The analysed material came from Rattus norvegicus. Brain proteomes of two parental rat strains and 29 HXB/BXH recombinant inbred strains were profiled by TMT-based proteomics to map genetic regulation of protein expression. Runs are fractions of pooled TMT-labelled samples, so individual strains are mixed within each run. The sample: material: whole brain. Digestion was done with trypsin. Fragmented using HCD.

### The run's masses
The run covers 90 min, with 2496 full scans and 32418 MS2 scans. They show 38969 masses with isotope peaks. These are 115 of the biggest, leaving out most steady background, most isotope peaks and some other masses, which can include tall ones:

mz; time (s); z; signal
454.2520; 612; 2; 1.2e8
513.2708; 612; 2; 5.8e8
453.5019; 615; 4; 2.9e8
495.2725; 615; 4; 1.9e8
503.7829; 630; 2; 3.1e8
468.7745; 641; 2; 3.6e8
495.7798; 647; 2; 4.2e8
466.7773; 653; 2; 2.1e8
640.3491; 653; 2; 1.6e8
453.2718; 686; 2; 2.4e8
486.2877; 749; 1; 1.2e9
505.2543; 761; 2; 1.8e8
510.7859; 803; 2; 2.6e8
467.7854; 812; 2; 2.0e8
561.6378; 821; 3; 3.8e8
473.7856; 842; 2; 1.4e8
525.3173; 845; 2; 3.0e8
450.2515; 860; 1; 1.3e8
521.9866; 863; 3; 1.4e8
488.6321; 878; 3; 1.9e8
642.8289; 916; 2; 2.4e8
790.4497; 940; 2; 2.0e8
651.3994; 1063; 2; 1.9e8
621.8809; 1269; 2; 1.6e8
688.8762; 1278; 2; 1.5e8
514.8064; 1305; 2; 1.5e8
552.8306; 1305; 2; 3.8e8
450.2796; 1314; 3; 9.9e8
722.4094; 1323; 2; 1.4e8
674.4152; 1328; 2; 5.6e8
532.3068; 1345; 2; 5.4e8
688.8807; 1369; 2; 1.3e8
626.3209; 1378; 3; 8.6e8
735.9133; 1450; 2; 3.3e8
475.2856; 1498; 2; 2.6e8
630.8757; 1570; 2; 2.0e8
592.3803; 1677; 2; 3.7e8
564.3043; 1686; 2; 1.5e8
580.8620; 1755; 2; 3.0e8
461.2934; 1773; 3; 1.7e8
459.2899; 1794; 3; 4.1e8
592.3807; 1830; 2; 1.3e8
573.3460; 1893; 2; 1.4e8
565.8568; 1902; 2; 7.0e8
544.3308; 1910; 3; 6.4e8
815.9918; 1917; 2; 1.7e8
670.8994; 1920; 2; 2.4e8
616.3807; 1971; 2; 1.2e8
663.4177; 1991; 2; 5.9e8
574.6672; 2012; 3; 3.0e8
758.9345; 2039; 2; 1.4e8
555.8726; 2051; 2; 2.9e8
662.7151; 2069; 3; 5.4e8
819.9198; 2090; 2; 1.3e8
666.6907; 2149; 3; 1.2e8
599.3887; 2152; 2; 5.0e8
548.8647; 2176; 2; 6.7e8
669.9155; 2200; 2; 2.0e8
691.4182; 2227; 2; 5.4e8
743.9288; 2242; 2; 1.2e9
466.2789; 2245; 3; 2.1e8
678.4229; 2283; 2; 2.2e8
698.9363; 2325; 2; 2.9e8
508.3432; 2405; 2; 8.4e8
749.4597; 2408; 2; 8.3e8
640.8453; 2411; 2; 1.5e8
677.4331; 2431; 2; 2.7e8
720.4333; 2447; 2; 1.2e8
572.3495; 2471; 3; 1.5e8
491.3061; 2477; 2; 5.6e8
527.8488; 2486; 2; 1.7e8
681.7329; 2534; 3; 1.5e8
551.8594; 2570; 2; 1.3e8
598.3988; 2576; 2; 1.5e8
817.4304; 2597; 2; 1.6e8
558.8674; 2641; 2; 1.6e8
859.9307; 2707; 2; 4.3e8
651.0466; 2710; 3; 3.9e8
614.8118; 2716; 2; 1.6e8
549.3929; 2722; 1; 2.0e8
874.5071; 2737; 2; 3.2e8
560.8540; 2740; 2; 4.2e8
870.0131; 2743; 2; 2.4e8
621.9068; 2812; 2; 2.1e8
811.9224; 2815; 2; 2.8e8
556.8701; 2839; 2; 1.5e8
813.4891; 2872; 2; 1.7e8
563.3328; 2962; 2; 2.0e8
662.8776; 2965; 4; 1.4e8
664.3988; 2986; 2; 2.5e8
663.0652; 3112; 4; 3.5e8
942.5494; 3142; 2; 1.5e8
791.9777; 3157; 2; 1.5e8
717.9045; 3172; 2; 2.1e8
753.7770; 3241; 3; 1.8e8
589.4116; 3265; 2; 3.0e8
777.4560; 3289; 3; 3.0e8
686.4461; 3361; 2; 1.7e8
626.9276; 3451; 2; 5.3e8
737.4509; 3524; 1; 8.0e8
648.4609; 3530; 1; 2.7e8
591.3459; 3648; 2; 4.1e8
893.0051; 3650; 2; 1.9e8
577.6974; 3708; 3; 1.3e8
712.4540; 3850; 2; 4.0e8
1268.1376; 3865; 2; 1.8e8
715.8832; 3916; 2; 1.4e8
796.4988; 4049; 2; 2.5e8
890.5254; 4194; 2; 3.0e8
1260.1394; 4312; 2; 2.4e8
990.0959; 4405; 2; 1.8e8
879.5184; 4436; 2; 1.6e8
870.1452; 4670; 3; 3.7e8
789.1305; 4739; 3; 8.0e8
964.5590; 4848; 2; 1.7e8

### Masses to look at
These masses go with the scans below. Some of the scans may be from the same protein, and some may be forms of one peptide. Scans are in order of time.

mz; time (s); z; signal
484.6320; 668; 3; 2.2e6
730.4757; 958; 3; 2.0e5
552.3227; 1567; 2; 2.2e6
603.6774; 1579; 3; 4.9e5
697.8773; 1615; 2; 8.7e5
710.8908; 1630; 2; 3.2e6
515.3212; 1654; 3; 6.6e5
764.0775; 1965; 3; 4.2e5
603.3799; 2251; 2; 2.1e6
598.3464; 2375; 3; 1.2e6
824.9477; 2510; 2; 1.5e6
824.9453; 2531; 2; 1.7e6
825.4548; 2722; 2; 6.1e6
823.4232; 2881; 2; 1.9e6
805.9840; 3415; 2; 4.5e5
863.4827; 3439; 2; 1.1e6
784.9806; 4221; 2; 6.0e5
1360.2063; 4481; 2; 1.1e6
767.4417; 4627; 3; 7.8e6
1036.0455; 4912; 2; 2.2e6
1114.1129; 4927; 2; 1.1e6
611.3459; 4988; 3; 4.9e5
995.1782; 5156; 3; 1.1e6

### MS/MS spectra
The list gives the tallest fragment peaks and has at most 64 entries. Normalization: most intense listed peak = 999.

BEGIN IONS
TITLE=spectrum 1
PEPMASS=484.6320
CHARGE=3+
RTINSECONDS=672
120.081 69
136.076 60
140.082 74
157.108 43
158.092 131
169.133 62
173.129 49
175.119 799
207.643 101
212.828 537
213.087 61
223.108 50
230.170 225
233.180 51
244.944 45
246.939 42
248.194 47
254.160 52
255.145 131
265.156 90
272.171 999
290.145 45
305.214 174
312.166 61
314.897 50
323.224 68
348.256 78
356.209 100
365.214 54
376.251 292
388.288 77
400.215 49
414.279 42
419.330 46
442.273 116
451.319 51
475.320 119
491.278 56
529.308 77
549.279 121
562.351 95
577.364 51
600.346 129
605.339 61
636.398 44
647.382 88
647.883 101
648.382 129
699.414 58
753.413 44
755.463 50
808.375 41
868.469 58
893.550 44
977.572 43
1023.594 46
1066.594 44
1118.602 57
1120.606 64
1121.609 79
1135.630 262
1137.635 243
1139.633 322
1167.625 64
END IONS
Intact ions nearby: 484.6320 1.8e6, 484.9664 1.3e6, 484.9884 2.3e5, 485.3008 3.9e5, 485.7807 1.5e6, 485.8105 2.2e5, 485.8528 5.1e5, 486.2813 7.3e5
Ion assignments: 157.108: y1-H2O | 158.092: y1-NH3 | 175.119: y1 | 254.160: y2-H2O | 255.145: y2-NH3 | 272.171: y2 | 305.214: cleaved tag | 348.256: a1 | 376.251: b1 | 475.320: b2 | 562.351: b3 | 577.364: int SGK(tmtpro) | 977.572: y6
Assignment: (tmtpro)-AVSGK(tmtpro)EPR (confidence 0.70) or something else (confidence 0.30)
Source protein: 26S proteasome non-ATPase regulatory subunit 3 (Psmd3, A6HIT6), if the peptide is right

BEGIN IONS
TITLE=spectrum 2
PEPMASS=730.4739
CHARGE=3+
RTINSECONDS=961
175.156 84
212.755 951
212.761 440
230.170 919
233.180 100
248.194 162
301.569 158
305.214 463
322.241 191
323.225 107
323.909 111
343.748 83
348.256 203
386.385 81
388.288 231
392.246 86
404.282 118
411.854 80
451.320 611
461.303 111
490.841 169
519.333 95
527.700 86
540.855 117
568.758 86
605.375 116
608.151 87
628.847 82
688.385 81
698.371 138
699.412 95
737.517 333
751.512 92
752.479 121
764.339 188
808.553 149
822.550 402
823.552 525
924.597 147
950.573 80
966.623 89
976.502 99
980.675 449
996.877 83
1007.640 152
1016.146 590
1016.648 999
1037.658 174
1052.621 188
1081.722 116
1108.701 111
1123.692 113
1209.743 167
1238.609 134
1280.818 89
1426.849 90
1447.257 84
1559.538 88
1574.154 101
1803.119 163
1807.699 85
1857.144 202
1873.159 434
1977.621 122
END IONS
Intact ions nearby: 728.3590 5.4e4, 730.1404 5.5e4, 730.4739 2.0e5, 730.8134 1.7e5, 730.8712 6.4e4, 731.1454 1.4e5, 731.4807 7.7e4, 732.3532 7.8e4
Ion assignments: 305.214: cleaved tag | 451.320: y1 | 490.841: y3++ | 519.333: b5++ | 605.375: b7++ | 737.517: b1 | 808.553: b2 | 966.623: b4 | 980.675: y3 | 1037.658: b5 | 1081.722: y4 | 1108.701: b6 | 1209.743: b7 | 1280.818: y7
Assignment: (tmtpro)-K(tmtpro)ATGAATPK(tmtpro)K(tmtpro) (confidence 0.99)
Source protein: H1.2 linker histone, cluster member (H1f2, A0A0G2K654)

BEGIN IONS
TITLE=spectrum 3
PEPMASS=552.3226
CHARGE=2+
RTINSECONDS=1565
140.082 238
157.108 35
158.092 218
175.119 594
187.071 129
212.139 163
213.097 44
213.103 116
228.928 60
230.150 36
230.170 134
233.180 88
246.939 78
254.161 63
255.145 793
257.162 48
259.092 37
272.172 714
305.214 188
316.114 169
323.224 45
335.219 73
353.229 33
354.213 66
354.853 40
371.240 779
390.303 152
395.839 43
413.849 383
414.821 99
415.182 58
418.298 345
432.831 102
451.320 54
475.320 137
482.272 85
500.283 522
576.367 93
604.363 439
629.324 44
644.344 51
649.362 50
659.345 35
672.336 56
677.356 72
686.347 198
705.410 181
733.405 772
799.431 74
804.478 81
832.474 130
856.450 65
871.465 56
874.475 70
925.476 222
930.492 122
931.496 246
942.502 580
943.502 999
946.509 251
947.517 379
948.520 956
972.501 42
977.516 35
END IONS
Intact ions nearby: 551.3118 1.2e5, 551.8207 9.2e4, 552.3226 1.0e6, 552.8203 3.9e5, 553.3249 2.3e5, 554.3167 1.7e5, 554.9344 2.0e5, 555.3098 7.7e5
Ion assignments: 157.108: y1-H2O | 158.092: y1-NH3 | 175.119: y1 | 254.161: y2-H2O | 255.145: y2-NH3 | 272.172: y2 | 305.214: cleaved tag | 390.303: a1 | 415.182: int GEID | 418.298: b1 | 475.320: b2 | 482.272: y4-H2O | 500.283: y4 | 576.367: a3 | 604.363: b3 | 629.324: y5 | 686.347: y6 | 804.478: a5 | 832.474: b5
Assignment: (tmtpro)-LGEIDPR (confidence 0.55) or something else (confidence 0.45)
Source protein: RCG29619, isoform CRA_b (rCG_29619, A6ILD4), if the peptide is right

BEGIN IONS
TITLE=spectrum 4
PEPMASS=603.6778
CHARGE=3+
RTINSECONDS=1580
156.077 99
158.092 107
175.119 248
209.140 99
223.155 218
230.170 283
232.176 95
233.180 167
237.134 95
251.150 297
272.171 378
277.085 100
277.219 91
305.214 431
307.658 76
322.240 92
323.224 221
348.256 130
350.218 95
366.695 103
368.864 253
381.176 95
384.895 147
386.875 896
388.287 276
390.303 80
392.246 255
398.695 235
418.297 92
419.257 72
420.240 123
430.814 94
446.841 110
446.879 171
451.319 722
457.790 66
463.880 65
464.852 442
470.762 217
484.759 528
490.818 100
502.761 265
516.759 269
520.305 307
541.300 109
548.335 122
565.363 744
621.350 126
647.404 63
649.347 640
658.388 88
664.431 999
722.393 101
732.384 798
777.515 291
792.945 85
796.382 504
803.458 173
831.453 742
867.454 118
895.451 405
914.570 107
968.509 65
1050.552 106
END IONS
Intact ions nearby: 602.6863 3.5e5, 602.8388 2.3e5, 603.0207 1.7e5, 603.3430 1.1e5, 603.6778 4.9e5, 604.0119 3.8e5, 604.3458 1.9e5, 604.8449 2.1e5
Ion assignments: 305.214: cleaved tag | 350.218: int VHL | 392.246: b1 | 451.319: y1 | 457.790: y5++ | 516.759: b6++ | 520.305: b2 | 548.335: y2-NH3 | 565.363: y2 | 621.350: a3 | 647.404: y3-NH3 | 649.347: b3 | 664.431: y3 | 732.384: b4-CH4SO | 777.515: y4 | 796.382: b4 | 831.453: b5-CH4SO | 867.454: a5 | 895.451: b5 | 914.570: y5 | 968.509: b6-CH4SO
Assignment: (tmtpro)-SQEM(ox)VHLVNK(tmtpro) (confidence 0.99)
Source protein: CD44 antigen (Cd44, P26051)

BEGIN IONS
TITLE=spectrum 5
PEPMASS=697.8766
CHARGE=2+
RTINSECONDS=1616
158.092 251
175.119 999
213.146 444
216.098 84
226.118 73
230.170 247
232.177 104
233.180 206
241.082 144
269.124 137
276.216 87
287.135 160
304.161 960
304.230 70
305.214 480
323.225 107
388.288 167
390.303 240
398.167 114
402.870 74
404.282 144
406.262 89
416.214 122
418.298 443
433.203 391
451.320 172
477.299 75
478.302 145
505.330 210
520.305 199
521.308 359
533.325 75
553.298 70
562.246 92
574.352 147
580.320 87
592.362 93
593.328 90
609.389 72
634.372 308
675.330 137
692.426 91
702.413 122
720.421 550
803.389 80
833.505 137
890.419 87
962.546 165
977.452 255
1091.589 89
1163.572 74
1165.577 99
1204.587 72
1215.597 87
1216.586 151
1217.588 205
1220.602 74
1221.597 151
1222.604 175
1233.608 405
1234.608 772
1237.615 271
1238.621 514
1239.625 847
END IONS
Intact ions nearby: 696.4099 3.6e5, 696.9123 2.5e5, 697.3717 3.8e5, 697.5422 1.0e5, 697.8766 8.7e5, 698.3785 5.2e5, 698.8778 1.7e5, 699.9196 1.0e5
Ion assignments: 158.092: y1-NH3 | 175.119: y1 | 287.135: y2-NH3 | 304.161: y2 | 305.214: cleaved tag | 390.303: a1 | 416.214: int SSQL | 418.298: b1 | 433.203: y3 | 505.330: b2 | 562.246: y4 | 574.352: b3-H2O | 592.362: b3 | 675.330: y5 | 692.426: a4 | 702.413: b4-H2O | 720.421: b4 | 803.389: y6 | 833.505: b5 | 890.419: y7 | 962.546: b6 | 977.452: y8 | 1091.589: b7
Assignment: (tmtpro)-LSSQLEEER (confidence 0.99)
Source protein: CTTNBP2 N-terminal like (Cttnbp2nl, A0ABK0LXY2)

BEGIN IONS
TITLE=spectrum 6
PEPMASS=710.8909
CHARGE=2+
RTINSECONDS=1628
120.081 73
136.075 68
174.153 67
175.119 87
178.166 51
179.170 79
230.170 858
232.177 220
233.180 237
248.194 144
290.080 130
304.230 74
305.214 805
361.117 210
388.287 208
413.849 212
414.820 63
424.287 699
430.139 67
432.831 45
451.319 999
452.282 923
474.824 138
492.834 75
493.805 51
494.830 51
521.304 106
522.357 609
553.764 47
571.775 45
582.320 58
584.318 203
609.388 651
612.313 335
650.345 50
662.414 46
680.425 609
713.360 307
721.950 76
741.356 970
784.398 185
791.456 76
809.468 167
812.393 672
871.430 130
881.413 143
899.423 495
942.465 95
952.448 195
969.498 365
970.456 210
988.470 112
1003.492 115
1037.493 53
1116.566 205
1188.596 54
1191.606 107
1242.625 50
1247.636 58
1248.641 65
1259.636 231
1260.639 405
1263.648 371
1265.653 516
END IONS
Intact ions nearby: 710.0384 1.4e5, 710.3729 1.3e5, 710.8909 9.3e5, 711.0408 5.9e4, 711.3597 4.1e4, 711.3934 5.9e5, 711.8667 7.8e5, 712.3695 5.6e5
Ion assignments: 120.081: immonium F | 290.080: int C(cam)E | 305.214: cleaved tag | 361.117: int C(cam)EA | 424.287: a1 | 451.319: y1 | 452.282: b1 | 522.357: y2 | 584.318: a2 | 609.388: y3 | 612.313: b2 | 662.414: y4-H2O | 680.425: y4 | 713.360: a3 | 741.356: b3 | 784.398: a4 | 791.456: y5-H2O | 809.468: y5 | 812.393: b4 | 871.430: a5 | 881.413: b5-H2O | 899.423: b5 | 942.465: a6 | 952.448: b6-H2O | 969.498: y6 | 970.456: b6
Assignment: (tmtpro)-FC(cam)EASAK(tmtpro) (confidence 0.99)
Source protein: Ras-related protein Rab-12 (Rab12, P35284)

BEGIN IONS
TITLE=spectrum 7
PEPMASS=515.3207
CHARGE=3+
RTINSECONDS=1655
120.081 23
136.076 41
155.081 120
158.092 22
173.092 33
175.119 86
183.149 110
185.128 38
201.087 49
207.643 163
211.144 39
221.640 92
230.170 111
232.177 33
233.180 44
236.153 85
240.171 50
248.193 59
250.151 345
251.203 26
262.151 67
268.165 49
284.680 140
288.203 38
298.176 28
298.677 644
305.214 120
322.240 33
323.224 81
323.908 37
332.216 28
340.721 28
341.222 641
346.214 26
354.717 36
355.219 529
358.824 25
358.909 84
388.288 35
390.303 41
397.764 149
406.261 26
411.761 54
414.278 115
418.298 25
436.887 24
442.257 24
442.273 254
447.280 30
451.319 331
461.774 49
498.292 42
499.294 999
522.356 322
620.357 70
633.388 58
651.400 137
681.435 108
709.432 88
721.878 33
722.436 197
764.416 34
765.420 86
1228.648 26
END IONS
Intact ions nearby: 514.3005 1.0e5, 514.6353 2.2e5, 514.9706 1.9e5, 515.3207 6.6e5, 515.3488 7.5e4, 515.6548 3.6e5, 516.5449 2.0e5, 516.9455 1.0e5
Ion assignments: 155.081: int GP | 173.092: int AE-CO | 183.149: int PL-CO | 185.128: int IA | 201.087: int AE | 211.144: int PL | 221.640: b1++ | 250.151: b2++ | 268.165: int GPL | 298.677: b3++ | 305.214: cleaved tag | 346.214: b4-H2O++ | 355.219: b4++ | 411.761: b5++ | 414.278: a1 | 442.273: b1 | 447.280: b6++ | 451.319: y1 | 499.294: b2 | 522.356: y2 | 633.388: y3-H2O | 651.400: y3 | 681.435: a4 | 709.432: b4 | 722.436: y4
Assignment: (tmtpro)-HGPLIAEAK(tmtpro) (confidence 0.99)
Source protein: Tenascin XB (Tnxb, A0A8I6AJ44)

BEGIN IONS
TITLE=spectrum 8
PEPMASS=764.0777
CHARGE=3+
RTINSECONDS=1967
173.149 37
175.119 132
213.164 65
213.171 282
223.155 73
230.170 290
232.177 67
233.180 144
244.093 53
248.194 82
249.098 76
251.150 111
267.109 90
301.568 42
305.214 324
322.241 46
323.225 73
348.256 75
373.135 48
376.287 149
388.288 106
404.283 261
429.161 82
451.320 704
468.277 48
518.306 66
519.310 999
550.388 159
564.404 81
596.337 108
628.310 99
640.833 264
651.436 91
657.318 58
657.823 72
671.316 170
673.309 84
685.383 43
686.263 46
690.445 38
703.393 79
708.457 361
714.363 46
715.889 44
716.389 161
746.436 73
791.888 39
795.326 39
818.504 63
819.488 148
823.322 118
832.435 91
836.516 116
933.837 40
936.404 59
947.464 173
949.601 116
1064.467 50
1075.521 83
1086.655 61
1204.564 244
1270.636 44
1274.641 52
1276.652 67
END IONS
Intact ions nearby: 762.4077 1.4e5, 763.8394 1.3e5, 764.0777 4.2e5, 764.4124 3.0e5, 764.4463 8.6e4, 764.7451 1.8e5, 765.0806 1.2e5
Ion assignments: 223.155: int HL-CO | 244.093: int DQ | 249.098: int EH-H2O | 251.150: int HL | 267.109: int EH | 305.214: cleaved tag | 373.135: int EDQ | 376.287: a1 | 404.283: b1 | 429.161: int DPSE | 451.320: y1 | 519.310: b2 | 550.388: y2 | 651.436: y3 | 671.316: b9++ | 685.383: b4-H2O | 686.263: int PSEDQE | 690.445: y4-H2O | 703.393: b4 | 708.457: y4 | 791.888: b11++ | 818.504: y5-H2O | 819.488: y5-NH3 | 832.435: b5 | 836.516: y5 | 947.464: b6 | 949.601: y6 | 1075.521: b7 | 1086.655: y7 | 1204.564: b8
Assignment: (tmtpro)-VDPSEDQEHLQGTVK(tmtpro) (confidence 0.99)
Source protein: IQ motif containing E (Iqce, A0ABK0M2F5)

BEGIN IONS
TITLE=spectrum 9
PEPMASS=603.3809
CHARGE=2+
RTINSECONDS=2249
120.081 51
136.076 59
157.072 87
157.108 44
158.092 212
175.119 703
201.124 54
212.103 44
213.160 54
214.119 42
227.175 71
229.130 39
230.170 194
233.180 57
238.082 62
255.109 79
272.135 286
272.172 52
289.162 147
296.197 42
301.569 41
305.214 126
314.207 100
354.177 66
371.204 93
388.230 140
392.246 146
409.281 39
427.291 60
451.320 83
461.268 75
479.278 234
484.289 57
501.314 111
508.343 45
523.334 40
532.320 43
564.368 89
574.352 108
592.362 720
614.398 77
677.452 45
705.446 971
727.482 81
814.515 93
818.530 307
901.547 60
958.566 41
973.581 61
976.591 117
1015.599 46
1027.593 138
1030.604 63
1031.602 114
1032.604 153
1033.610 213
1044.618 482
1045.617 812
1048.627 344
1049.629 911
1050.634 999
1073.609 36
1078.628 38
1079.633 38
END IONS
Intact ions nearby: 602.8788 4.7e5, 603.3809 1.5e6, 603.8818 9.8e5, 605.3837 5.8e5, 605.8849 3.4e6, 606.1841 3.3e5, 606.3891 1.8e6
Ion assignments: 157.108: y1-H2O | 158.092: y1-NH3 | 175.119: y1 | 201.124: int SI | 213.160: int IV | 214.119: int VN | 227.175: int II | 272.135: y2-NH3 | 289.162: y2 | 296.197: int SII-H2O | 305.214: cleaved tag | 314.207: int SII | 371.204: y3-NH3 | 388.230: y3 | 392.246: b1 | 427.291: int SIII | 461.268: b2-H2O | 479.278: b2 | 484.289: y4-NH3 | 501.314: y4 | 564.368: a3 | 574.352: b3-H2O | 592.362: b3 | 614.398: y5 | 677.452: a4 | 705.446: b4 | 727.482: y6 | 814.515: y7 | 818.530: b5
Assignment: (tmtpro)-SSIIIVNR (confidence 0.99)
Source protein: 2-hydroxyacyl-CoA lyase 2 (Ilvbl, A6K931)

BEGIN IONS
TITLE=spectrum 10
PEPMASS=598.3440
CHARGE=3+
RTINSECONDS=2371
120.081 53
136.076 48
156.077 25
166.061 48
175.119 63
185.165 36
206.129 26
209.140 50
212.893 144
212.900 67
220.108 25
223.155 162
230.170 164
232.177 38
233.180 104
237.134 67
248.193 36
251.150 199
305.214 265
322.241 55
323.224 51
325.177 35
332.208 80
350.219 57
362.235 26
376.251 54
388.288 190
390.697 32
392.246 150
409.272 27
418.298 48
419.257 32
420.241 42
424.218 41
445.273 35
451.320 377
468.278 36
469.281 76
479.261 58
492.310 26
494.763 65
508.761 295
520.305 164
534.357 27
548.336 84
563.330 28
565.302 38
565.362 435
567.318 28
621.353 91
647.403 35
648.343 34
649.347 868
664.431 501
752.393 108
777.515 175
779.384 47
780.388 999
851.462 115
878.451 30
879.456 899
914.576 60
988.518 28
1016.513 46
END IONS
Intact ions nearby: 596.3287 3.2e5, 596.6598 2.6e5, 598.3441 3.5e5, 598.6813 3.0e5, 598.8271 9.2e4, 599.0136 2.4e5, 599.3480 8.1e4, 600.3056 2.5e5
Relative to scan 4, the neutral mass is about 16.00 Da lighter. Recurring here: scan 4's b1, b2, b3, y1, y2, y3, y4 and y5. Shifted by that mass, divided by the ion's charge: scan 4's b4 to 780.388, b5 to 879.456, b6++ to 508.761.
Ion assignments: 209.140: int VH-CO | 223.155: int HL-CO | 237.134: int VH | 251.150: int HL | 305.214: cleaved tag | 350.219: int VHL | 392.246: b1 | 451.320: y1 | 492.310: a2 | 508.761: b6++ | 520.305: b2 | 548.336: y2-NH3 | 565.302: b7++ | 565.362: y2 | 621.353: a3 | 647.403: y3-NH3 | 649.347: b3 | 664.431: y3 | 752.393: a4 | 777.515: y4 | 780.388: b4 | 851.462: a5 | 879.456: b5 | 914.576: y5 | 988.518: a6 | 1016.513: b6
Assignment: (tmtpro)-SQEMVHLVNK(tmtpro) (confidence 0.99)
Source protein: CD44 antigen (Cd44, P26051)

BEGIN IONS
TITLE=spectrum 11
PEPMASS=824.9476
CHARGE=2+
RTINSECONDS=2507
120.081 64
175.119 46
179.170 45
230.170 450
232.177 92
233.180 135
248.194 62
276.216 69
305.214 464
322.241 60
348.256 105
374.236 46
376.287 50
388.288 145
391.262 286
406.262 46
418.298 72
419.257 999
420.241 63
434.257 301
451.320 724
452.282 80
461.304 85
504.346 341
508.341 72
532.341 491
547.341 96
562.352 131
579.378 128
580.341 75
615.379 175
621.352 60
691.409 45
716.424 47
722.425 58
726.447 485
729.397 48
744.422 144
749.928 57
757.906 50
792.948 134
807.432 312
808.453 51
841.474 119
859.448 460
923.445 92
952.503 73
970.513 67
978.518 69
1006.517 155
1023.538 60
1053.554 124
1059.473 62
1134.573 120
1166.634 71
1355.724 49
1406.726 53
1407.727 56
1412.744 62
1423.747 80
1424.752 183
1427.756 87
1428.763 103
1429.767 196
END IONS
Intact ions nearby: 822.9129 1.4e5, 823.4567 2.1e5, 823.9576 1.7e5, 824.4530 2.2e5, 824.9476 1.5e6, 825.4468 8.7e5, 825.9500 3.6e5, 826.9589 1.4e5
Ion assignments: 120.081: immonium F | 305.214: cleaved tag | 391.262: a1 | 419.257: b1 | 451.320: y1 | 504.346: a2 | 532.341: b2 | 562.352: y2-NH3 | 579.378: y2 | 615.379: b3-CH4SO | 726.447: y3 | 744.422: b4-CH4SO | 792.948: prec-CH4SO++ | 841.474: y4 | 859.448: b5-CH4SO | 923.445: b5 | 952.503: y5-H2O | 970.513: y5 | 1006.517: b6-CH4SO | 1053.554: y6-CH4SO | 1134.573: b7-CH4SO | 1166.634: y7-CH4SO
Assignment: (tmtpro)-NLM(ox)EDFQK(tmtpro) (confidence 0.99)
Source protein: Vacuolar protein sorting-associated protein 45 (Vps45, O08700)

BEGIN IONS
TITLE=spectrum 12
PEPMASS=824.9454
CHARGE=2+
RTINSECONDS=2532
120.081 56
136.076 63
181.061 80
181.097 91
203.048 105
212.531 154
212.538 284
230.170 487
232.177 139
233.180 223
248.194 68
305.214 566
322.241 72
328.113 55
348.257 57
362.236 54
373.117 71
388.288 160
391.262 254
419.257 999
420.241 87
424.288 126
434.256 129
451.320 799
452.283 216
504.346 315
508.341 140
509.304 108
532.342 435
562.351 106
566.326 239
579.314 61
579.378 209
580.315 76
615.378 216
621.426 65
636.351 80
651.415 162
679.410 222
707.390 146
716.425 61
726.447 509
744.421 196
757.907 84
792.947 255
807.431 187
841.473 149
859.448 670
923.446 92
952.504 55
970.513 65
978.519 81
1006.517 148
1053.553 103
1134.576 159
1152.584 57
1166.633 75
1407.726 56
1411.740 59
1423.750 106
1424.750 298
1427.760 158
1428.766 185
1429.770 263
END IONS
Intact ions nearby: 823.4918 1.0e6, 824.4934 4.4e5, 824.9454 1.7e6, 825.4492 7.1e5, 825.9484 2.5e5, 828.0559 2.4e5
The same precursor as scan 11 and at about the same time. Recurring here: that scan's b1, b2, b5, y1, y2, y3, y4 and y5.
Ion assignments: 120.081: immonium F | 305.214: cleaved tag | 391.262: a1 | 419.257: b1 | 451.320: y1 | 504.346: a2 | 532.342: b2 | 562.351: y2-NH3 | 579.378: y2 | 615.378: b3-CH4SO | 726.447: y3 | 744.421: b4-CH4SO | 792.947: prec-CH4SO++ | 841.473: y4 | 859.448: b5-CH4SO | 923.446: b5 | 952.504: y5-H2O | 970.513: y5 | 1006.517: b6-CH4SO | 1053.553: y6-CH4SO | 1134.576: b7-CH4SO | 1166.633: y7-CH4SO
Assignment: (tmtpro)-NLM(ox)EDFQK(tmtpro) (confidence 0.99)
Source protein: Vacuolar protein sorting-associated protein 45 (Vps45, O08700)

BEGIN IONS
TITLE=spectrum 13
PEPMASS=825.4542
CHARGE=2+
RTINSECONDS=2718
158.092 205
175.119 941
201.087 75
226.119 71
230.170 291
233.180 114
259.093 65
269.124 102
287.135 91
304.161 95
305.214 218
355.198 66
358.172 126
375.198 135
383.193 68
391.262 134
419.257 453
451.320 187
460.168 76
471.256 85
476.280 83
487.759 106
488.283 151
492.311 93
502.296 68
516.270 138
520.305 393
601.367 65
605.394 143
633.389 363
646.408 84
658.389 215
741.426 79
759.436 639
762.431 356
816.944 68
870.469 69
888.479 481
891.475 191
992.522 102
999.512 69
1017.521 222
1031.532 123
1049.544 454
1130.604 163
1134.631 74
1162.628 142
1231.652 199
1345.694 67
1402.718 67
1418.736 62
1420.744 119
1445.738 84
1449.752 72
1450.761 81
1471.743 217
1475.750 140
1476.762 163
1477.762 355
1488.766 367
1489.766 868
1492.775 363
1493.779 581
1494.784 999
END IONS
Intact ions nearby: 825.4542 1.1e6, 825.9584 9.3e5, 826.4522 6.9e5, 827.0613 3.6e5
Ion assignments: 158.092: y1-NH3 | 175.119: y1 | 201.087: int AE | 259.093: int EE | 287.135: y2-NH3 | 304.161: y2 | 305.214: cleaved tag | 358.172: y3-NH3 | 375.198: y3 | 391.262: a1 | 419.257: b1 | 471.256: y4-NH3 | 488.283: y4 | 492.311: a2 | 502.296: b2-H2O | 520.305: b2 | 601.367: y5 | 605.394: a3 | 633.389: b3 | 658.389: y6 | 741.426: y7-H2O | 759.436: y7 | 762.431: b4 | 816.944: prec-NH3++ | 870.469: y8-H2O | 888.479: y8 | 891.475: b5 | 992.522: b6 | 999.512: y9-H2O | 1017.521: y9 | 1031.532: b7-H2O | 1049.544: b7 | 1130.604: y10 | 1134.631: a8 | 1162.628: b8 | 1231.652: y11
Assignment: (tmtpro)-NTIEETGILAER (confidence 0.99)
Source protein: Laminin subunit gamma-1 (Lamc1, F1MAA7)

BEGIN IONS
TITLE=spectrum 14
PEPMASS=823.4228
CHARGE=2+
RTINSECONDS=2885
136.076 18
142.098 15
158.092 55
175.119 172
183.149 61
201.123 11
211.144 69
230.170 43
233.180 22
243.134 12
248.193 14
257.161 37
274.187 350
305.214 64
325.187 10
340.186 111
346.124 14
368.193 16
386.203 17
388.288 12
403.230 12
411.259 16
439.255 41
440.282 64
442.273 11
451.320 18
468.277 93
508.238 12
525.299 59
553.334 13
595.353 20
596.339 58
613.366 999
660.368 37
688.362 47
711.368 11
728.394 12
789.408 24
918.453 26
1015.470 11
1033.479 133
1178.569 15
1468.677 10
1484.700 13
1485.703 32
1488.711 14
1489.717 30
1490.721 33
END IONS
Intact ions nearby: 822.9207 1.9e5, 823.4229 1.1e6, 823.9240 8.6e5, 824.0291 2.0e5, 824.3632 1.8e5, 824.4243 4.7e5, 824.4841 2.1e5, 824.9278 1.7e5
Ion assignments: 136.076: immonium Y | 158.092: y1-NH3 | 175.119: y1 | 183.149: int PL-CO | 211.144: int PL | 243.134: int LE | 257.161: y2-NH3 | 274.187: y2 | 305.214: cleaved tag | 340.186: int PLE | 346.124: int TED | 386.203: y3-NH3 | 403.230: y3 | 439.255: int PLEV | 440.282: a1 | 468.277: b1 | 525.299: b2 | 595.353: y5-H2O | 596.339: y5-NH3 | 613.366: y5 | 660.368: a3 | 688.362: b3 | 711.368: y6-NH3 | 728.394: y6 | 789.408: b4 | 918.453: b5 | 1015.470: b6-H2O | 1033.479: b6 | 1178.569: y10
Assignment: (tmtpro)-YGYTEDPLEVR (confidence 0.99)
Source protein: Zinc finger protein 638 (Zfp638, A0ABK0LYF2)

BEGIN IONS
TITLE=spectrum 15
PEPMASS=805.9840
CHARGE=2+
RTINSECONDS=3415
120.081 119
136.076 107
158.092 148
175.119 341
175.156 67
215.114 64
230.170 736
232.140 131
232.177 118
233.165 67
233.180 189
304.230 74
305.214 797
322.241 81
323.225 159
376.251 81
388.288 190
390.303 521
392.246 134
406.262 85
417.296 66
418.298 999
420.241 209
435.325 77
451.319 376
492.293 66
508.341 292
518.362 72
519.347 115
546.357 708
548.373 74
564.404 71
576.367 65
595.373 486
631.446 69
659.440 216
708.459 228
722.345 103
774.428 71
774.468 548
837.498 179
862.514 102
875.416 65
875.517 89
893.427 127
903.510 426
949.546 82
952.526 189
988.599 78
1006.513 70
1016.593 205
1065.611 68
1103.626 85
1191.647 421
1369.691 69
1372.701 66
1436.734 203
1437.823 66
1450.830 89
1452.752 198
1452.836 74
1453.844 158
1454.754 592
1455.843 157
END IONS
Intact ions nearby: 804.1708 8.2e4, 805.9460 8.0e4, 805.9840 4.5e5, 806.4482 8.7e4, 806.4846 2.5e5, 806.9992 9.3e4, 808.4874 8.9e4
Ion assignments: 305.214: cleaved tag | 390.303: a1 | 418.298: b1 | 451.319: y1 | 508.341: y2 | 518.362: a2 | 546.357: b2 | 595.373: y3 | 631.446: a3 | 659.440: b3 | 708.459: y4 | 774.468: b4 | 837.498: y5 | 875.517: a5 | 903.510: b5 | 952.526: y6 | 988.599: a6 | 1016.593: b6 | 1065.611: y7 | 1103.626: b7
Assignment: (tmtpro)-LQIDELSGK(tmtpro) (confidence 0.99)
Source protein: Microtubule crosslinking factor 1 (Mtcl1, A0A8I6AVZ7)
Probably co-isolated: (tmtpro)-DNQSGSLLFIGR, charge 2, m/z 805.94; its peaks: 175.119: y1 | 232.140: y2 | 492.293: y4 | 862.514: y8 | 893.427: b6 | 949.546: y9 | 1006.513: b7 | 1191.647: y11

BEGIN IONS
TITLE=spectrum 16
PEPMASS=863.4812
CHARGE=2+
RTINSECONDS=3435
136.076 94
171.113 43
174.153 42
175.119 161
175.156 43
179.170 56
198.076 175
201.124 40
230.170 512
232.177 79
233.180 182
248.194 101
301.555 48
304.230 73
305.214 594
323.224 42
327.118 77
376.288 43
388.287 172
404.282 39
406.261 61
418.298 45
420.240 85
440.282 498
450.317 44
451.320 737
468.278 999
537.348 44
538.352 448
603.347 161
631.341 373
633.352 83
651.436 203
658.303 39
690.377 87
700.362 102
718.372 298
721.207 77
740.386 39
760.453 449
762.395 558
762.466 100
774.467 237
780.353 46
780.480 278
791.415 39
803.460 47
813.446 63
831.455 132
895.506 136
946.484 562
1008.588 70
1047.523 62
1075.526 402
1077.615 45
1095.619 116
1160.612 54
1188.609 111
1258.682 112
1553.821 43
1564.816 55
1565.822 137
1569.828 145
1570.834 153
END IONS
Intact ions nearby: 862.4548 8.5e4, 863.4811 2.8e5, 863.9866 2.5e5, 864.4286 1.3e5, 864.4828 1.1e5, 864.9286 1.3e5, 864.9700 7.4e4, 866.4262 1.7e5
Ion assignments: 136.076: immonium Y | 201.124: int SL | 305.214: cleaved tag | 440.282: a1 | 451.320: y1 | 468.278: b1 | 538.352: y2 | 603.347: a2 | 631.341: b2 | 651.436: y3 | 690.377: a3 | 700.362: b3-H2O | 718.372: b3 | 762.466: y4-H2O | 780.480: y4 | 803.460: a4 | 813.446: b4-H2O | 831.455: b4 | 895.506: y5 | 946.484: b5 | 1008.588: y6 | 1075.526: b6 | 1077.615: y7-H2O | 1095.619: y7 | 1160.612: a7 | 1188.609: b7 | 1258.682: y8
Assignment: (tmtpro)-YYSLDELSK(tmtpro) (confidence 0.99)
Source protein: Serine/threonine-protein phosphatase CPPED1 (Cpped1, Q66H71)

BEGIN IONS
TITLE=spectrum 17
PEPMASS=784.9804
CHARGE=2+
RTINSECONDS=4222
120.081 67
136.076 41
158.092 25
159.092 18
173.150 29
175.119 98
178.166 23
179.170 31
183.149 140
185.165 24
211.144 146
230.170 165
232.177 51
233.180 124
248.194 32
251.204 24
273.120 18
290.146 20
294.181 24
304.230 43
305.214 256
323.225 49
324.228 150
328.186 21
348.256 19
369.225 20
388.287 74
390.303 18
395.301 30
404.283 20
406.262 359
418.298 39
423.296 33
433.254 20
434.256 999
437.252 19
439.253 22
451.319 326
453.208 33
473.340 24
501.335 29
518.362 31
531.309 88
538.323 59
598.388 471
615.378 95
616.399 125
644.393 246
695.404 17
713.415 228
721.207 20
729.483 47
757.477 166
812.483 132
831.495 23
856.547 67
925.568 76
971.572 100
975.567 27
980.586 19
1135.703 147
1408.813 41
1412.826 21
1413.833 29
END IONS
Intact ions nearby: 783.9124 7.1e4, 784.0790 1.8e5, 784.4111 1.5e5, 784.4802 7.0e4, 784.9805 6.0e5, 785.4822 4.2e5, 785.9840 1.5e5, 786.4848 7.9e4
Ion assignments: 120.081: immonium F | 183.149: int PI-CO | 211.144: int PI | 305.214: cleaved tag | 324.228: int PIL | 328.186: int LVD | 406.262: a1 | 423.296: int PILV | 434.256: b1 | 451.319: y1 | 531.309: b2 | 538.323: int PILVD | 598.388: y2 | 616.399: a3 | 644.393: b3 | 695.404: y3-H2O | 713.415: y3 | 729.483: a4 | 757.477: b4 | 812.483: y4 | 856.547: b5 | 925.568: y5 | 971.572: b6 | 1135.703: y7
Assignment: (tmtpro)-EPILVDFK(tmtpro) (confidence 0.99)
Source protein: Protein SON (Son, F1MAQ7)

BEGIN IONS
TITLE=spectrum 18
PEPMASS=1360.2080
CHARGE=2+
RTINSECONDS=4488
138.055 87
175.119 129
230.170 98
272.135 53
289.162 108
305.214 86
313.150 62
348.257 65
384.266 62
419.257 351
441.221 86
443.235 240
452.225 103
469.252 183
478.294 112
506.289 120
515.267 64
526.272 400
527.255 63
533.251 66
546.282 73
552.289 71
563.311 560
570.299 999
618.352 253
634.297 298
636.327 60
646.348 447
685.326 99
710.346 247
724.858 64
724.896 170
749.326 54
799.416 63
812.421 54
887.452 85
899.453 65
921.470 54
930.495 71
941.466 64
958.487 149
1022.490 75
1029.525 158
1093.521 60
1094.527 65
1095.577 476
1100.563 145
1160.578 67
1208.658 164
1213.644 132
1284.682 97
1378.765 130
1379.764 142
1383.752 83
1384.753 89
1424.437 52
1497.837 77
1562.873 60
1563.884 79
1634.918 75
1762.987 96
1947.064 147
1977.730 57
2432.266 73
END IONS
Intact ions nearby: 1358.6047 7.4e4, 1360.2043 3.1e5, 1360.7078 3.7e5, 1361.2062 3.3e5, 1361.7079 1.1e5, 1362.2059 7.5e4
Ion assignments: 175.119: y1 | 272.135: y2-NH3 | 289.162: y2 | 305.214: cleaved tag | 313.150: int PSGA | 419.257: b1 | 469.252: y4-CH4SO | 478.294: a2 | 506.289: b2 | 533.251: y4 | 546.282: b3-NH3 | 563.311: b3 | 570.299: y5-CH4SO | 634.297: y5 | 646.348: b4-CH4SO | 685.326: y6-CH4SO | 710.346: b4 | 749.326: y6 | 887.452: b7-CH4SO | 899.453: y8-CH4SO | 958.487: b8-CH4SO | 1022.490: b8 | 1029.525: b9-CH4SO | 1093.521: b9 | 1094.527: b9 M+1 | 1095.577: y10-CH4SO | 1100.563: b10-CH4SO | 1208.658: y11-CH4SO | 1213.644: b11-CH4SO | 1284.682: b12-CH4SO | 1378.765: y13-CH4SO | 1379.764: y13-CH4SO M+1 | 1383.752: b13-CH4SO | 1384.753: b13-CH4SO M+1
Assignment: (tmtpro)-NSGM(ox)PSGAAAIAVLPVTLDTPM(ox)NR (confidence 0.90)
Source protein: Dihydropteridine reductase (Qdpr, P11348)

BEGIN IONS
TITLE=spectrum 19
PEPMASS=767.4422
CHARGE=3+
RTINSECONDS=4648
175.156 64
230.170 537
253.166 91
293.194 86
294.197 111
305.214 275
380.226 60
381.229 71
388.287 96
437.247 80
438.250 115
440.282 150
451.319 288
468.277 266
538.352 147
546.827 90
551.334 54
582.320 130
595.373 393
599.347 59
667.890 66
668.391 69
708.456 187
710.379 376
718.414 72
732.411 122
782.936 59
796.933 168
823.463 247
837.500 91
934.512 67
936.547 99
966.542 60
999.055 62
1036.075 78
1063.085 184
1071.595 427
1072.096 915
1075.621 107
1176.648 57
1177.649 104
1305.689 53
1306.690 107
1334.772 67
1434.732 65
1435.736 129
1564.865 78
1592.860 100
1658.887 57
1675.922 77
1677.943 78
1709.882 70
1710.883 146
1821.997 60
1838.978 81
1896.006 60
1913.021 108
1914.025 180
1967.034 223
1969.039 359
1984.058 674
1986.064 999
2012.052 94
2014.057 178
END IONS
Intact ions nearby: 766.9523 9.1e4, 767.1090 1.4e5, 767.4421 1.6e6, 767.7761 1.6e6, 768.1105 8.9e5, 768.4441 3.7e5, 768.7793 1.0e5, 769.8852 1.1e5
Ion assignments: 305.214: cleaved tag | 440.282: a1 | 451.319: y1 | 468.277: b1 | 538.352: y2 | 546.827: b6++ | 582.320: b2 | 595.373: y3 | 667.890: b8++ | 668.391: b8++ M+1 | 708.456: y4 | 710.379: b3 | 732.411: b9++ | 796.933: b10++ | 823.463: b4 | 837.500: y5 | 936.547: b5 | 966.542: y6 | 1075.621: b6-NH3 | 1334.772: b8 | 1564.865: a10 | 1592.860: b10
Assignment: (tmtpro)-YNQILRIEEELGSK(tmtpro) (confidence 0.99)
Source protein: Alpha-enolase (Eno1, P04764)

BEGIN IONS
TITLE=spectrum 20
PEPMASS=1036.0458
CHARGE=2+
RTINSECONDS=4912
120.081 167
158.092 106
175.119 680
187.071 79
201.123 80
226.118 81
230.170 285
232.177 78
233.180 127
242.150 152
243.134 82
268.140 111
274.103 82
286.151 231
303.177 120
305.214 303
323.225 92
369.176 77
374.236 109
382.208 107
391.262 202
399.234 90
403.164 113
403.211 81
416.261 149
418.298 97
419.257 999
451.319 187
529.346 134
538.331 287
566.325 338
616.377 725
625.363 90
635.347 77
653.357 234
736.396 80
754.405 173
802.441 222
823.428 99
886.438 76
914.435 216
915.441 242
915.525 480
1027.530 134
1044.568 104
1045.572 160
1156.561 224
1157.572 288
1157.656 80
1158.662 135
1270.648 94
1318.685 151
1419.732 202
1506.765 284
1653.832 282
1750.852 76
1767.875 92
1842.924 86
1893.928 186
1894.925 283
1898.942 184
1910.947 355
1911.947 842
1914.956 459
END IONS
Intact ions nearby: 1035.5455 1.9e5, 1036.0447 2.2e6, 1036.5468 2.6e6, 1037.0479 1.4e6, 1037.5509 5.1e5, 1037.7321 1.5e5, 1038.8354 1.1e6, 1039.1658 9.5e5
Ion assignments: 120.081: immonium F | 158.092: y1-NH3 | 175.119: y1 | 187.071: int GE | 201.123: int SL | 242.150: int LQ | 243.134: int LE | 274.103: int GES | 286.151: y2-NH3 | 303.177: y2 | 305.214: cleaved tag | 391.262: a1 | 399.234: y3-NH3 | 403.164: int C(cam)LE | 416.261: y3 | 419.257: b1 | 529.346: y4 | 538.331: a2 | 566.325: b2 | 616.377: y5 | 625.363: a3 | 635.347: b3-H2O | 653.357: b3 | 736.396: b4-H2O | 754.405: b4 | 802.441: y7 | 886.438: a5 | 914.435: b5 | 915.441: b5 M+1 | 915.525: y8 | 1044.568: y9 | 1156.561: b7 | 1157.572: b7 M+1 | 1157.656: y10
Assignment: (tmtpro)-NFSTC(cam)LELGESLLQR (confidence 0.99)
Source protein: Spectrin beta chain (LOC314251, A6HCB4)

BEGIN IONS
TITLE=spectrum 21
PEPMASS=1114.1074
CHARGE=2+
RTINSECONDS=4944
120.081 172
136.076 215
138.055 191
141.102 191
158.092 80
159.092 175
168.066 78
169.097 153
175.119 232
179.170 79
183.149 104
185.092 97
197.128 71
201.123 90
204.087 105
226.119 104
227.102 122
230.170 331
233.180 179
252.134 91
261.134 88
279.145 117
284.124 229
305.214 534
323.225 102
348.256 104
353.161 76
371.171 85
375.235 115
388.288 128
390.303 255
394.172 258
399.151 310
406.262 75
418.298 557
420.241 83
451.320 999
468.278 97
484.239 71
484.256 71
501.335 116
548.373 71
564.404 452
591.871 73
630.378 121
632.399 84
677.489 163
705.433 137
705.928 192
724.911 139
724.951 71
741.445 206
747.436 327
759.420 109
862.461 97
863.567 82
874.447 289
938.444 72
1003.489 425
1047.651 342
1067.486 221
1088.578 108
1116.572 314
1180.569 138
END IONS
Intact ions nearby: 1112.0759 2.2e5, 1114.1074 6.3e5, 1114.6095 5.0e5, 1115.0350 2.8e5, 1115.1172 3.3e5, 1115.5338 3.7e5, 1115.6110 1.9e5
Ion assignments: 159.092: immonium W | 305.214: cleaved tag | 353.161: int PSW-H2O | 371.171: int PSW | 390.303: a1 | 418.298: b1 | 451.320: y1 | 484.256: int LPSW | 501.335: b2-CH4SO | 564.404: y2 | 630.378: b3-CH4SO | 677.489: y3 | 759.420: b4-CH4SO | 863.567: y4 | 874.447: b5-CH4SO | 938.444: b5 | 1003.489: b6-CH4SO | 1047.651: y6 | 1067.486: b6 | 1116.572: b7-CH4SO | 1180.569: b7
Assignment: (tmtpro)-LM(ox)EEDELPSWIIK(tmtpro) (confidence 0.99)
Source protein: SWI/SNF-related matrix-associated actin-dependent regulator of chromatin subfamily A member 4 (Smarca4, Q8K1P7)

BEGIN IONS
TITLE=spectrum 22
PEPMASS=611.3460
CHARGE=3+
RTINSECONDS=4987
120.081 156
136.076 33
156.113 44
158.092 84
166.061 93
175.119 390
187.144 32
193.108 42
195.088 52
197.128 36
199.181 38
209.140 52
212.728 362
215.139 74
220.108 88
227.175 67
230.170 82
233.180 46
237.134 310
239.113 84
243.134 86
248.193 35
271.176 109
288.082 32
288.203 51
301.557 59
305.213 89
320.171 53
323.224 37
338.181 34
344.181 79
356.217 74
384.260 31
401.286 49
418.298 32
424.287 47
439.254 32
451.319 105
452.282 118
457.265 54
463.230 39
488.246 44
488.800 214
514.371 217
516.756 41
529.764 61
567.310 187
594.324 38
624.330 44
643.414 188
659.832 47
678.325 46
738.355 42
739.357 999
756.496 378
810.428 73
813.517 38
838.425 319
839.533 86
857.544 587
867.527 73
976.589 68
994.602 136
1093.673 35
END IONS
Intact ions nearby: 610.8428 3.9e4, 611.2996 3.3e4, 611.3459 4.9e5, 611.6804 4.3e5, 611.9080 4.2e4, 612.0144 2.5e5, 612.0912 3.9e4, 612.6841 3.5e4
Ion assignments: 120.081: immonium F | 158.092: y1-NH3 | 175.119: y1 | 187.144: int TL-CO | 197.128: int TL-H2O | 199.181: int LL-CO | 209.140: int VH-CO | 215.139: int TL | 227.175: int LL | 237.134: int VH | 239.113: int HT | 243.134: int LE | 271.176: y2-NH3 | 288.082: int DGD | 288.203: y2 | 305.213: cleaved tag | 320.171: int VHT-H2O | 338.181: int VHT | 344.181: int TLE | 356.217: int LEL | 384.260: y3-NH3 | 401.286: y3 | 424.287: a1 | 452.282: b1 | 457.265: int TLEL | 488.246: b6++ | 488.800: y8-H2O++ | 514.371: y4 | 529.764: b7-H2O++ | 567.310: b2 | 624.330: b3 | 643.414: y5 | 659.832: b9++ | 739.357: b4 | 756.496: y6 | 810.428: a5 | 838.425: b5 | 839.533: y7-H2O | 857.544: y7 | 976.589: y8-H2O | 994.602: y8 | 1093.673: y9
Assignment: (tmtpro)-FDGDVHTLELLLR (confidence 0.99)
Source protein: AarF domain containing kinase 5 (Adck5, G3V9I7)

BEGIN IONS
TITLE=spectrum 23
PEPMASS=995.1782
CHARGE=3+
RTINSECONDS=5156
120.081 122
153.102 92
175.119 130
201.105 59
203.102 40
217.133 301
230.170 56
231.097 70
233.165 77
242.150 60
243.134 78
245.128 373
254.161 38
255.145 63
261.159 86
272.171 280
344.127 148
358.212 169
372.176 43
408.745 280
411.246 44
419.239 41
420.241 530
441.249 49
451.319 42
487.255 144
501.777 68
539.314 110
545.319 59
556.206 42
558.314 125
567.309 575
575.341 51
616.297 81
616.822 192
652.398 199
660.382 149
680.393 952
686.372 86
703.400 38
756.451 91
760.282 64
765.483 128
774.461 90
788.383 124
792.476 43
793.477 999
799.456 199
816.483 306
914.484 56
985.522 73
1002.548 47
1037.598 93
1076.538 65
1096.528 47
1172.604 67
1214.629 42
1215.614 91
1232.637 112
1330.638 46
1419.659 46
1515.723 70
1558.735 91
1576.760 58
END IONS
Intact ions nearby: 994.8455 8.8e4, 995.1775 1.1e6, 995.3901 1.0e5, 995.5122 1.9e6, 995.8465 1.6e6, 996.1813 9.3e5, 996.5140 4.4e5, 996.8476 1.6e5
Ion assignments: 120.081: immonium F | 175.119: y1 | 203.102: int TE-CO | 217.133: int PF-CO | 231.097: int TE | 233.165: int FL-CO | 242.150: int LQ | 243.134: int LE | 245.128: int PF | 254.161: y2-H2O | 255.145: y2-NH3 | 261.159: int FL | 272.171: y2 | 344.127: int PMD | 358.212: int LPF | 372.176: int LEE | 408.745: y6++ | 411.246: y3-NH3 | 420.241: b1 | 487.255: int PFLE | 501.777: y8++ | 539.314: a2 | 545.319: int LQFR | 558.314: y4-NH3 | 567.309: b2 | 575.341: y4 | 616.297: int PFLEE | 616.822: y10++ | 652.398: a3 | 680.393: b3 | 686.372: y5-NH3 | 703.400: y5 | 765.483: a4 | 788.383: y13++ | 793.477: b4 | 799.456: y6-NH3 | 816.483: y6 | 914.484: y7-NH3 | 985.522: y8-NH3 | 1002.548: y8 | 1037.598: b6 | 1214.629: y10-H2O | 1215.614: y10-NH3 | 1232.637: y10 | 1330.638: y11-NH3 | 1558.735: y13-NH3
Assignment: (tmtpro)-DFLLPFLEEPMDTEADLQFRPR (confidence 0.99)
Source protein: 26S proteasome non-ATPase regulatory subunit 3 (Psmd3, A6HIT6)

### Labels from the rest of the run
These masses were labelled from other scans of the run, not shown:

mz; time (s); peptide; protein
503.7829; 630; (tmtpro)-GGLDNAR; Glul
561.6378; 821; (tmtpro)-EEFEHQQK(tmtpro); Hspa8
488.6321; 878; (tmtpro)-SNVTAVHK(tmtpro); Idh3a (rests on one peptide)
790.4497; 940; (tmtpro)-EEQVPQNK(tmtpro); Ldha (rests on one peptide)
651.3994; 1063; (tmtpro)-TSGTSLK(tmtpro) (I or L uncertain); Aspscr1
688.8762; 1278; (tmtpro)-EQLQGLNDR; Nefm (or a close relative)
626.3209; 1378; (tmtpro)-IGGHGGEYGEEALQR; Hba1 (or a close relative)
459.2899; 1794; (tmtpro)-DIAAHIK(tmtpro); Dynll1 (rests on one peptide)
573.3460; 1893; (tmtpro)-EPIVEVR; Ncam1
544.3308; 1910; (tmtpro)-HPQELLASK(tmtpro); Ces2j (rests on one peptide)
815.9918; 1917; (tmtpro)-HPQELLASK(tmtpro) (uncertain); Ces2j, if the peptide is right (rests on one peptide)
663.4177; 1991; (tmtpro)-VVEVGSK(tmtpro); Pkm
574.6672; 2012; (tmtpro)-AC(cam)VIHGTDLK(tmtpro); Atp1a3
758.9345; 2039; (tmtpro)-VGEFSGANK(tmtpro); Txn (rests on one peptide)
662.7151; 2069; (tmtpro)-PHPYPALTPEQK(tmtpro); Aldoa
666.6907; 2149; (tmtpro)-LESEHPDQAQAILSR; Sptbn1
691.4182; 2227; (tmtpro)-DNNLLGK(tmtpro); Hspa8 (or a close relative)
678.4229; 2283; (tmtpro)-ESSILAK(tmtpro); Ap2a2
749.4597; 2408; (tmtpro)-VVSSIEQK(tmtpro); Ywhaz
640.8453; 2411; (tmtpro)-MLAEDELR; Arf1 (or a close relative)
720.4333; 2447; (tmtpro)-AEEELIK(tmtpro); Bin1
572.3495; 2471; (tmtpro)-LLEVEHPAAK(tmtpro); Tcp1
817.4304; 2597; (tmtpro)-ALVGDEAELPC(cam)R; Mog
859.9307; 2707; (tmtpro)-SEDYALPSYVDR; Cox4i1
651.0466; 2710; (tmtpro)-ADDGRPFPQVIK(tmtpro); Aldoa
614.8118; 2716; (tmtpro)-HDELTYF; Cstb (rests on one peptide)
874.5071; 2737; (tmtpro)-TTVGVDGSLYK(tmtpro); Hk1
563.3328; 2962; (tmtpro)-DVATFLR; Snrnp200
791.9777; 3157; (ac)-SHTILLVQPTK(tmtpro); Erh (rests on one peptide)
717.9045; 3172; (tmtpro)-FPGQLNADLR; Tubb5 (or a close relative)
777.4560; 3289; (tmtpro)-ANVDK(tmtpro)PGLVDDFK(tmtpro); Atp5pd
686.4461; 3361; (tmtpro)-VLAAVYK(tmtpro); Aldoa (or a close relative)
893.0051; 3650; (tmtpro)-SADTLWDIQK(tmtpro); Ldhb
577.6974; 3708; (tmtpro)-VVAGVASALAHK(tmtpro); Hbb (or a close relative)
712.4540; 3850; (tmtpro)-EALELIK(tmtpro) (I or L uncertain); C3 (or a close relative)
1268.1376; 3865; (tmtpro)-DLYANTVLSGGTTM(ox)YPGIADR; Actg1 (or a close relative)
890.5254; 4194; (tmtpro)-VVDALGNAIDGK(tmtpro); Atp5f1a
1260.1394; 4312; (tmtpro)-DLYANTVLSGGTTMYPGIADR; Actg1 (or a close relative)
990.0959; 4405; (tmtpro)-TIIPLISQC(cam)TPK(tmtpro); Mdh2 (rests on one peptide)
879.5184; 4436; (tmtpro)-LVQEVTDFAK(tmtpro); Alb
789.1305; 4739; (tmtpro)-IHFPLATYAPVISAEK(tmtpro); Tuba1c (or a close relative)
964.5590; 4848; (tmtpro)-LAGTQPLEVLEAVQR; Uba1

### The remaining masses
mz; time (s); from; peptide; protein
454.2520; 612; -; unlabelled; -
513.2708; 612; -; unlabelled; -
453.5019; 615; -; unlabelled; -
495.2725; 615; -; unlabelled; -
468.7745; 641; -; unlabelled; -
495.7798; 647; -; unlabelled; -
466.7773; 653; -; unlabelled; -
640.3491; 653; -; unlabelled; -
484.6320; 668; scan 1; (tmtpro)-AVSGK(tmtpro)EPR (uncertain); Psmd3, if the peptide is right
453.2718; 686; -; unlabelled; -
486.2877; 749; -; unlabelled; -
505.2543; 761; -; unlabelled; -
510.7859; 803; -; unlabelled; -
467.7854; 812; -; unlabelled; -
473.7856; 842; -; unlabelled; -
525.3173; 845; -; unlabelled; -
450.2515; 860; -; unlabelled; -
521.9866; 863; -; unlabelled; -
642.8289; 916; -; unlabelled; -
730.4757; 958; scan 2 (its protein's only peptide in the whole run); (tmtpro)-K(tmtpro)ATGAATPK(tmtpro)K(tmtpro); H1f2 (rests on one peptide)
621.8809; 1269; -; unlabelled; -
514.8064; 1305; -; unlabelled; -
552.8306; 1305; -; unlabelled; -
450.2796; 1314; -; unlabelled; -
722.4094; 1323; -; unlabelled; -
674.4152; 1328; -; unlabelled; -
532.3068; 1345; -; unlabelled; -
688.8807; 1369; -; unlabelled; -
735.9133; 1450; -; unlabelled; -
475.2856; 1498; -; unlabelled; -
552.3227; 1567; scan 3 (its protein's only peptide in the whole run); (tmtpro)-LGEIDPR (uncertain); RCG29619, isoform CRA_b (A6ILD4), if the peptide is right (rests on one peptide)
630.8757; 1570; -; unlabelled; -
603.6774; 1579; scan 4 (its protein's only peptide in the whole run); (tmtpro)-SQEM(ox)VHLVNK(tmtpro); Cd44 (rests on one peptide)
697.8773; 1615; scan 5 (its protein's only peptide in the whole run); (tmtpro)-LSSQLEEER; Cttnbp2nl (rests on one peptide)
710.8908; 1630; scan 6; (tmtpro)-FC(cam)EASAK(tmtpro); Rab12
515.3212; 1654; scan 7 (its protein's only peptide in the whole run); (tmtpro)-HGPLIAEAK(tmtpro); Tnxb (rests on one peptide)
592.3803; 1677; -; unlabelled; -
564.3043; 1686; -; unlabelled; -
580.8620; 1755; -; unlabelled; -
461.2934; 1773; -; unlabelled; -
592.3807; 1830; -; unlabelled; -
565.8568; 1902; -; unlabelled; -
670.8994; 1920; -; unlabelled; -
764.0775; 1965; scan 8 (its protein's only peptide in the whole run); (tmtpro)-VDPSEDQEHLQGTVK(tmtpro); Iqce (rests on one peptide)
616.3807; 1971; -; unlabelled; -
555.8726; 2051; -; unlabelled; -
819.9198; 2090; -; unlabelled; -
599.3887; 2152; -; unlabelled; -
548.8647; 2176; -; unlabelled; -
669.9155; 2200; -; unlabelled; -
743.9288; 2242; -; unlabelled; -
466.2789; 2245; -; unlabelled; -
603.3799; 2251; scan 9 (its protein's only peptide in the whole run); (tmtpro)-SSIIIVNR; Ilvbl (rests on one peptide)
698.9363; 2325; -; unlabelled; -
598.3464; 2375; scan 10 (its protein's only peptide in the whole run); (tmtpro)-SQEMVHLVNK(tmtpro); Cd44 (rests on one peptide)
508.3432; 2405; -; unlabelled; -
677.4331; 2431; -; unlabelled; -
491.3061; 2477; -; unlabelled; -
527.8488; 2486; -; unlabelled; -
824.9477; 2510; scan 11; (tmtpro)-NLM(ox)EDFQK(tmtpro); Vps45
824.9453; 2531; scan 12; (tmtpro)-NLM(ox)EDFQK(tmtpro); Vps45
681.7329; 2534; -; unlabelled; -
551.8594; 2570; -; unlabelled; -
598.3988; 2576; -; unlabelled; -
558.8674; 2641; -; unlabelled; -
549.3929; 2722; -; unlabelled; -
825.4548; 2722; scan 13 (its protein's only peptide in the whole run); (tmtpro)-NTIEETGILAER; Lamc1 (rests on one peptide)
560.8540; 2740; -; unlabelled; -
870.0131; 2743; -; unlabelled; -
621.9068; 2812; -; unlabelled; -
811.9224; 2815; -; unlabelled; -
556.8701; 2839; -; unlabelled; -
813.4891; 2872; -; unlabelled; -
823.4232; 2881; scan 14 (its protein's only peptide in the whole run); (tmtpro)-YGYTEDPLEVR; Zfp638 (rests on one peptide)
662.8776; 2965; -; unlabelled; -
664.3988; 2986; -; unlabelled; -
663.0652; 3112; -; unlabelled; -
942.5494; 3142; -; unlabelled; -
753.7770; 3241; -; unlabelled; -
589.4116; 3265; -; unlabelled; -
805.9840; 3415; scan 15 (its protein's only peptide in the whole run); (tmtpro)-LQIDELSGK(tmtpro); Mtcl1 (rests on one peptide)
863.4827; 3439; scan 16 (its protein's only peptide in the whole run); (tmtpro)-YYSLDELSK(tmtpro); Cpped1 (rests on one peptide)
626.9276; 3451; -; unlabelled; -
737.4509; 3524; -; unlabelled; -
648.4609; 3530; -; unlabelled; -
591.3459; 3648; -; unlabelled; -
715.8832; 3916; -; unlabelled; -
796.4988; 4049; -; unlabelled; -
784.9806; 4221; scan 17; (tmtpro)-EPILVDFK(tmtpro); Son
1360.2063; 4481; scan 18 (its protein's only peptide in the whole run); (tmtpro)-NSGM(ox)PSGAAAIAVLPVTLDTPM(ox)NR; Qdpr (rests on one peptide)
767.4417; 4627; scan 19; (tmtpro)-YNQILRIEEELGSK(tmtpro); Eno1
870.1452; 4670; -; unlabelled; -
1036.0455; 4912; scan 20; (tmtpro)-NFSTC(cam)LELGESLLQR; Spectrin beta chain (A6HCB4)
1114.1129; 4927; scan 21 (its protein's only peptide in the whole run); (tmtpro)-LM(ox)EEDELPSWIIK(tmtpro); Smarca4 (rests on one peptide)
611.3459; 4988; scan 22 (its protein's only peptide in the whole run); (tmtpro)-FDGDVHTLELLLR; Adck5 (rests on one peptide)
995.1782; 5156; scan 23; (tmtpro)-DFLLPFLEEPMDTEADLQFRPR; Psmd3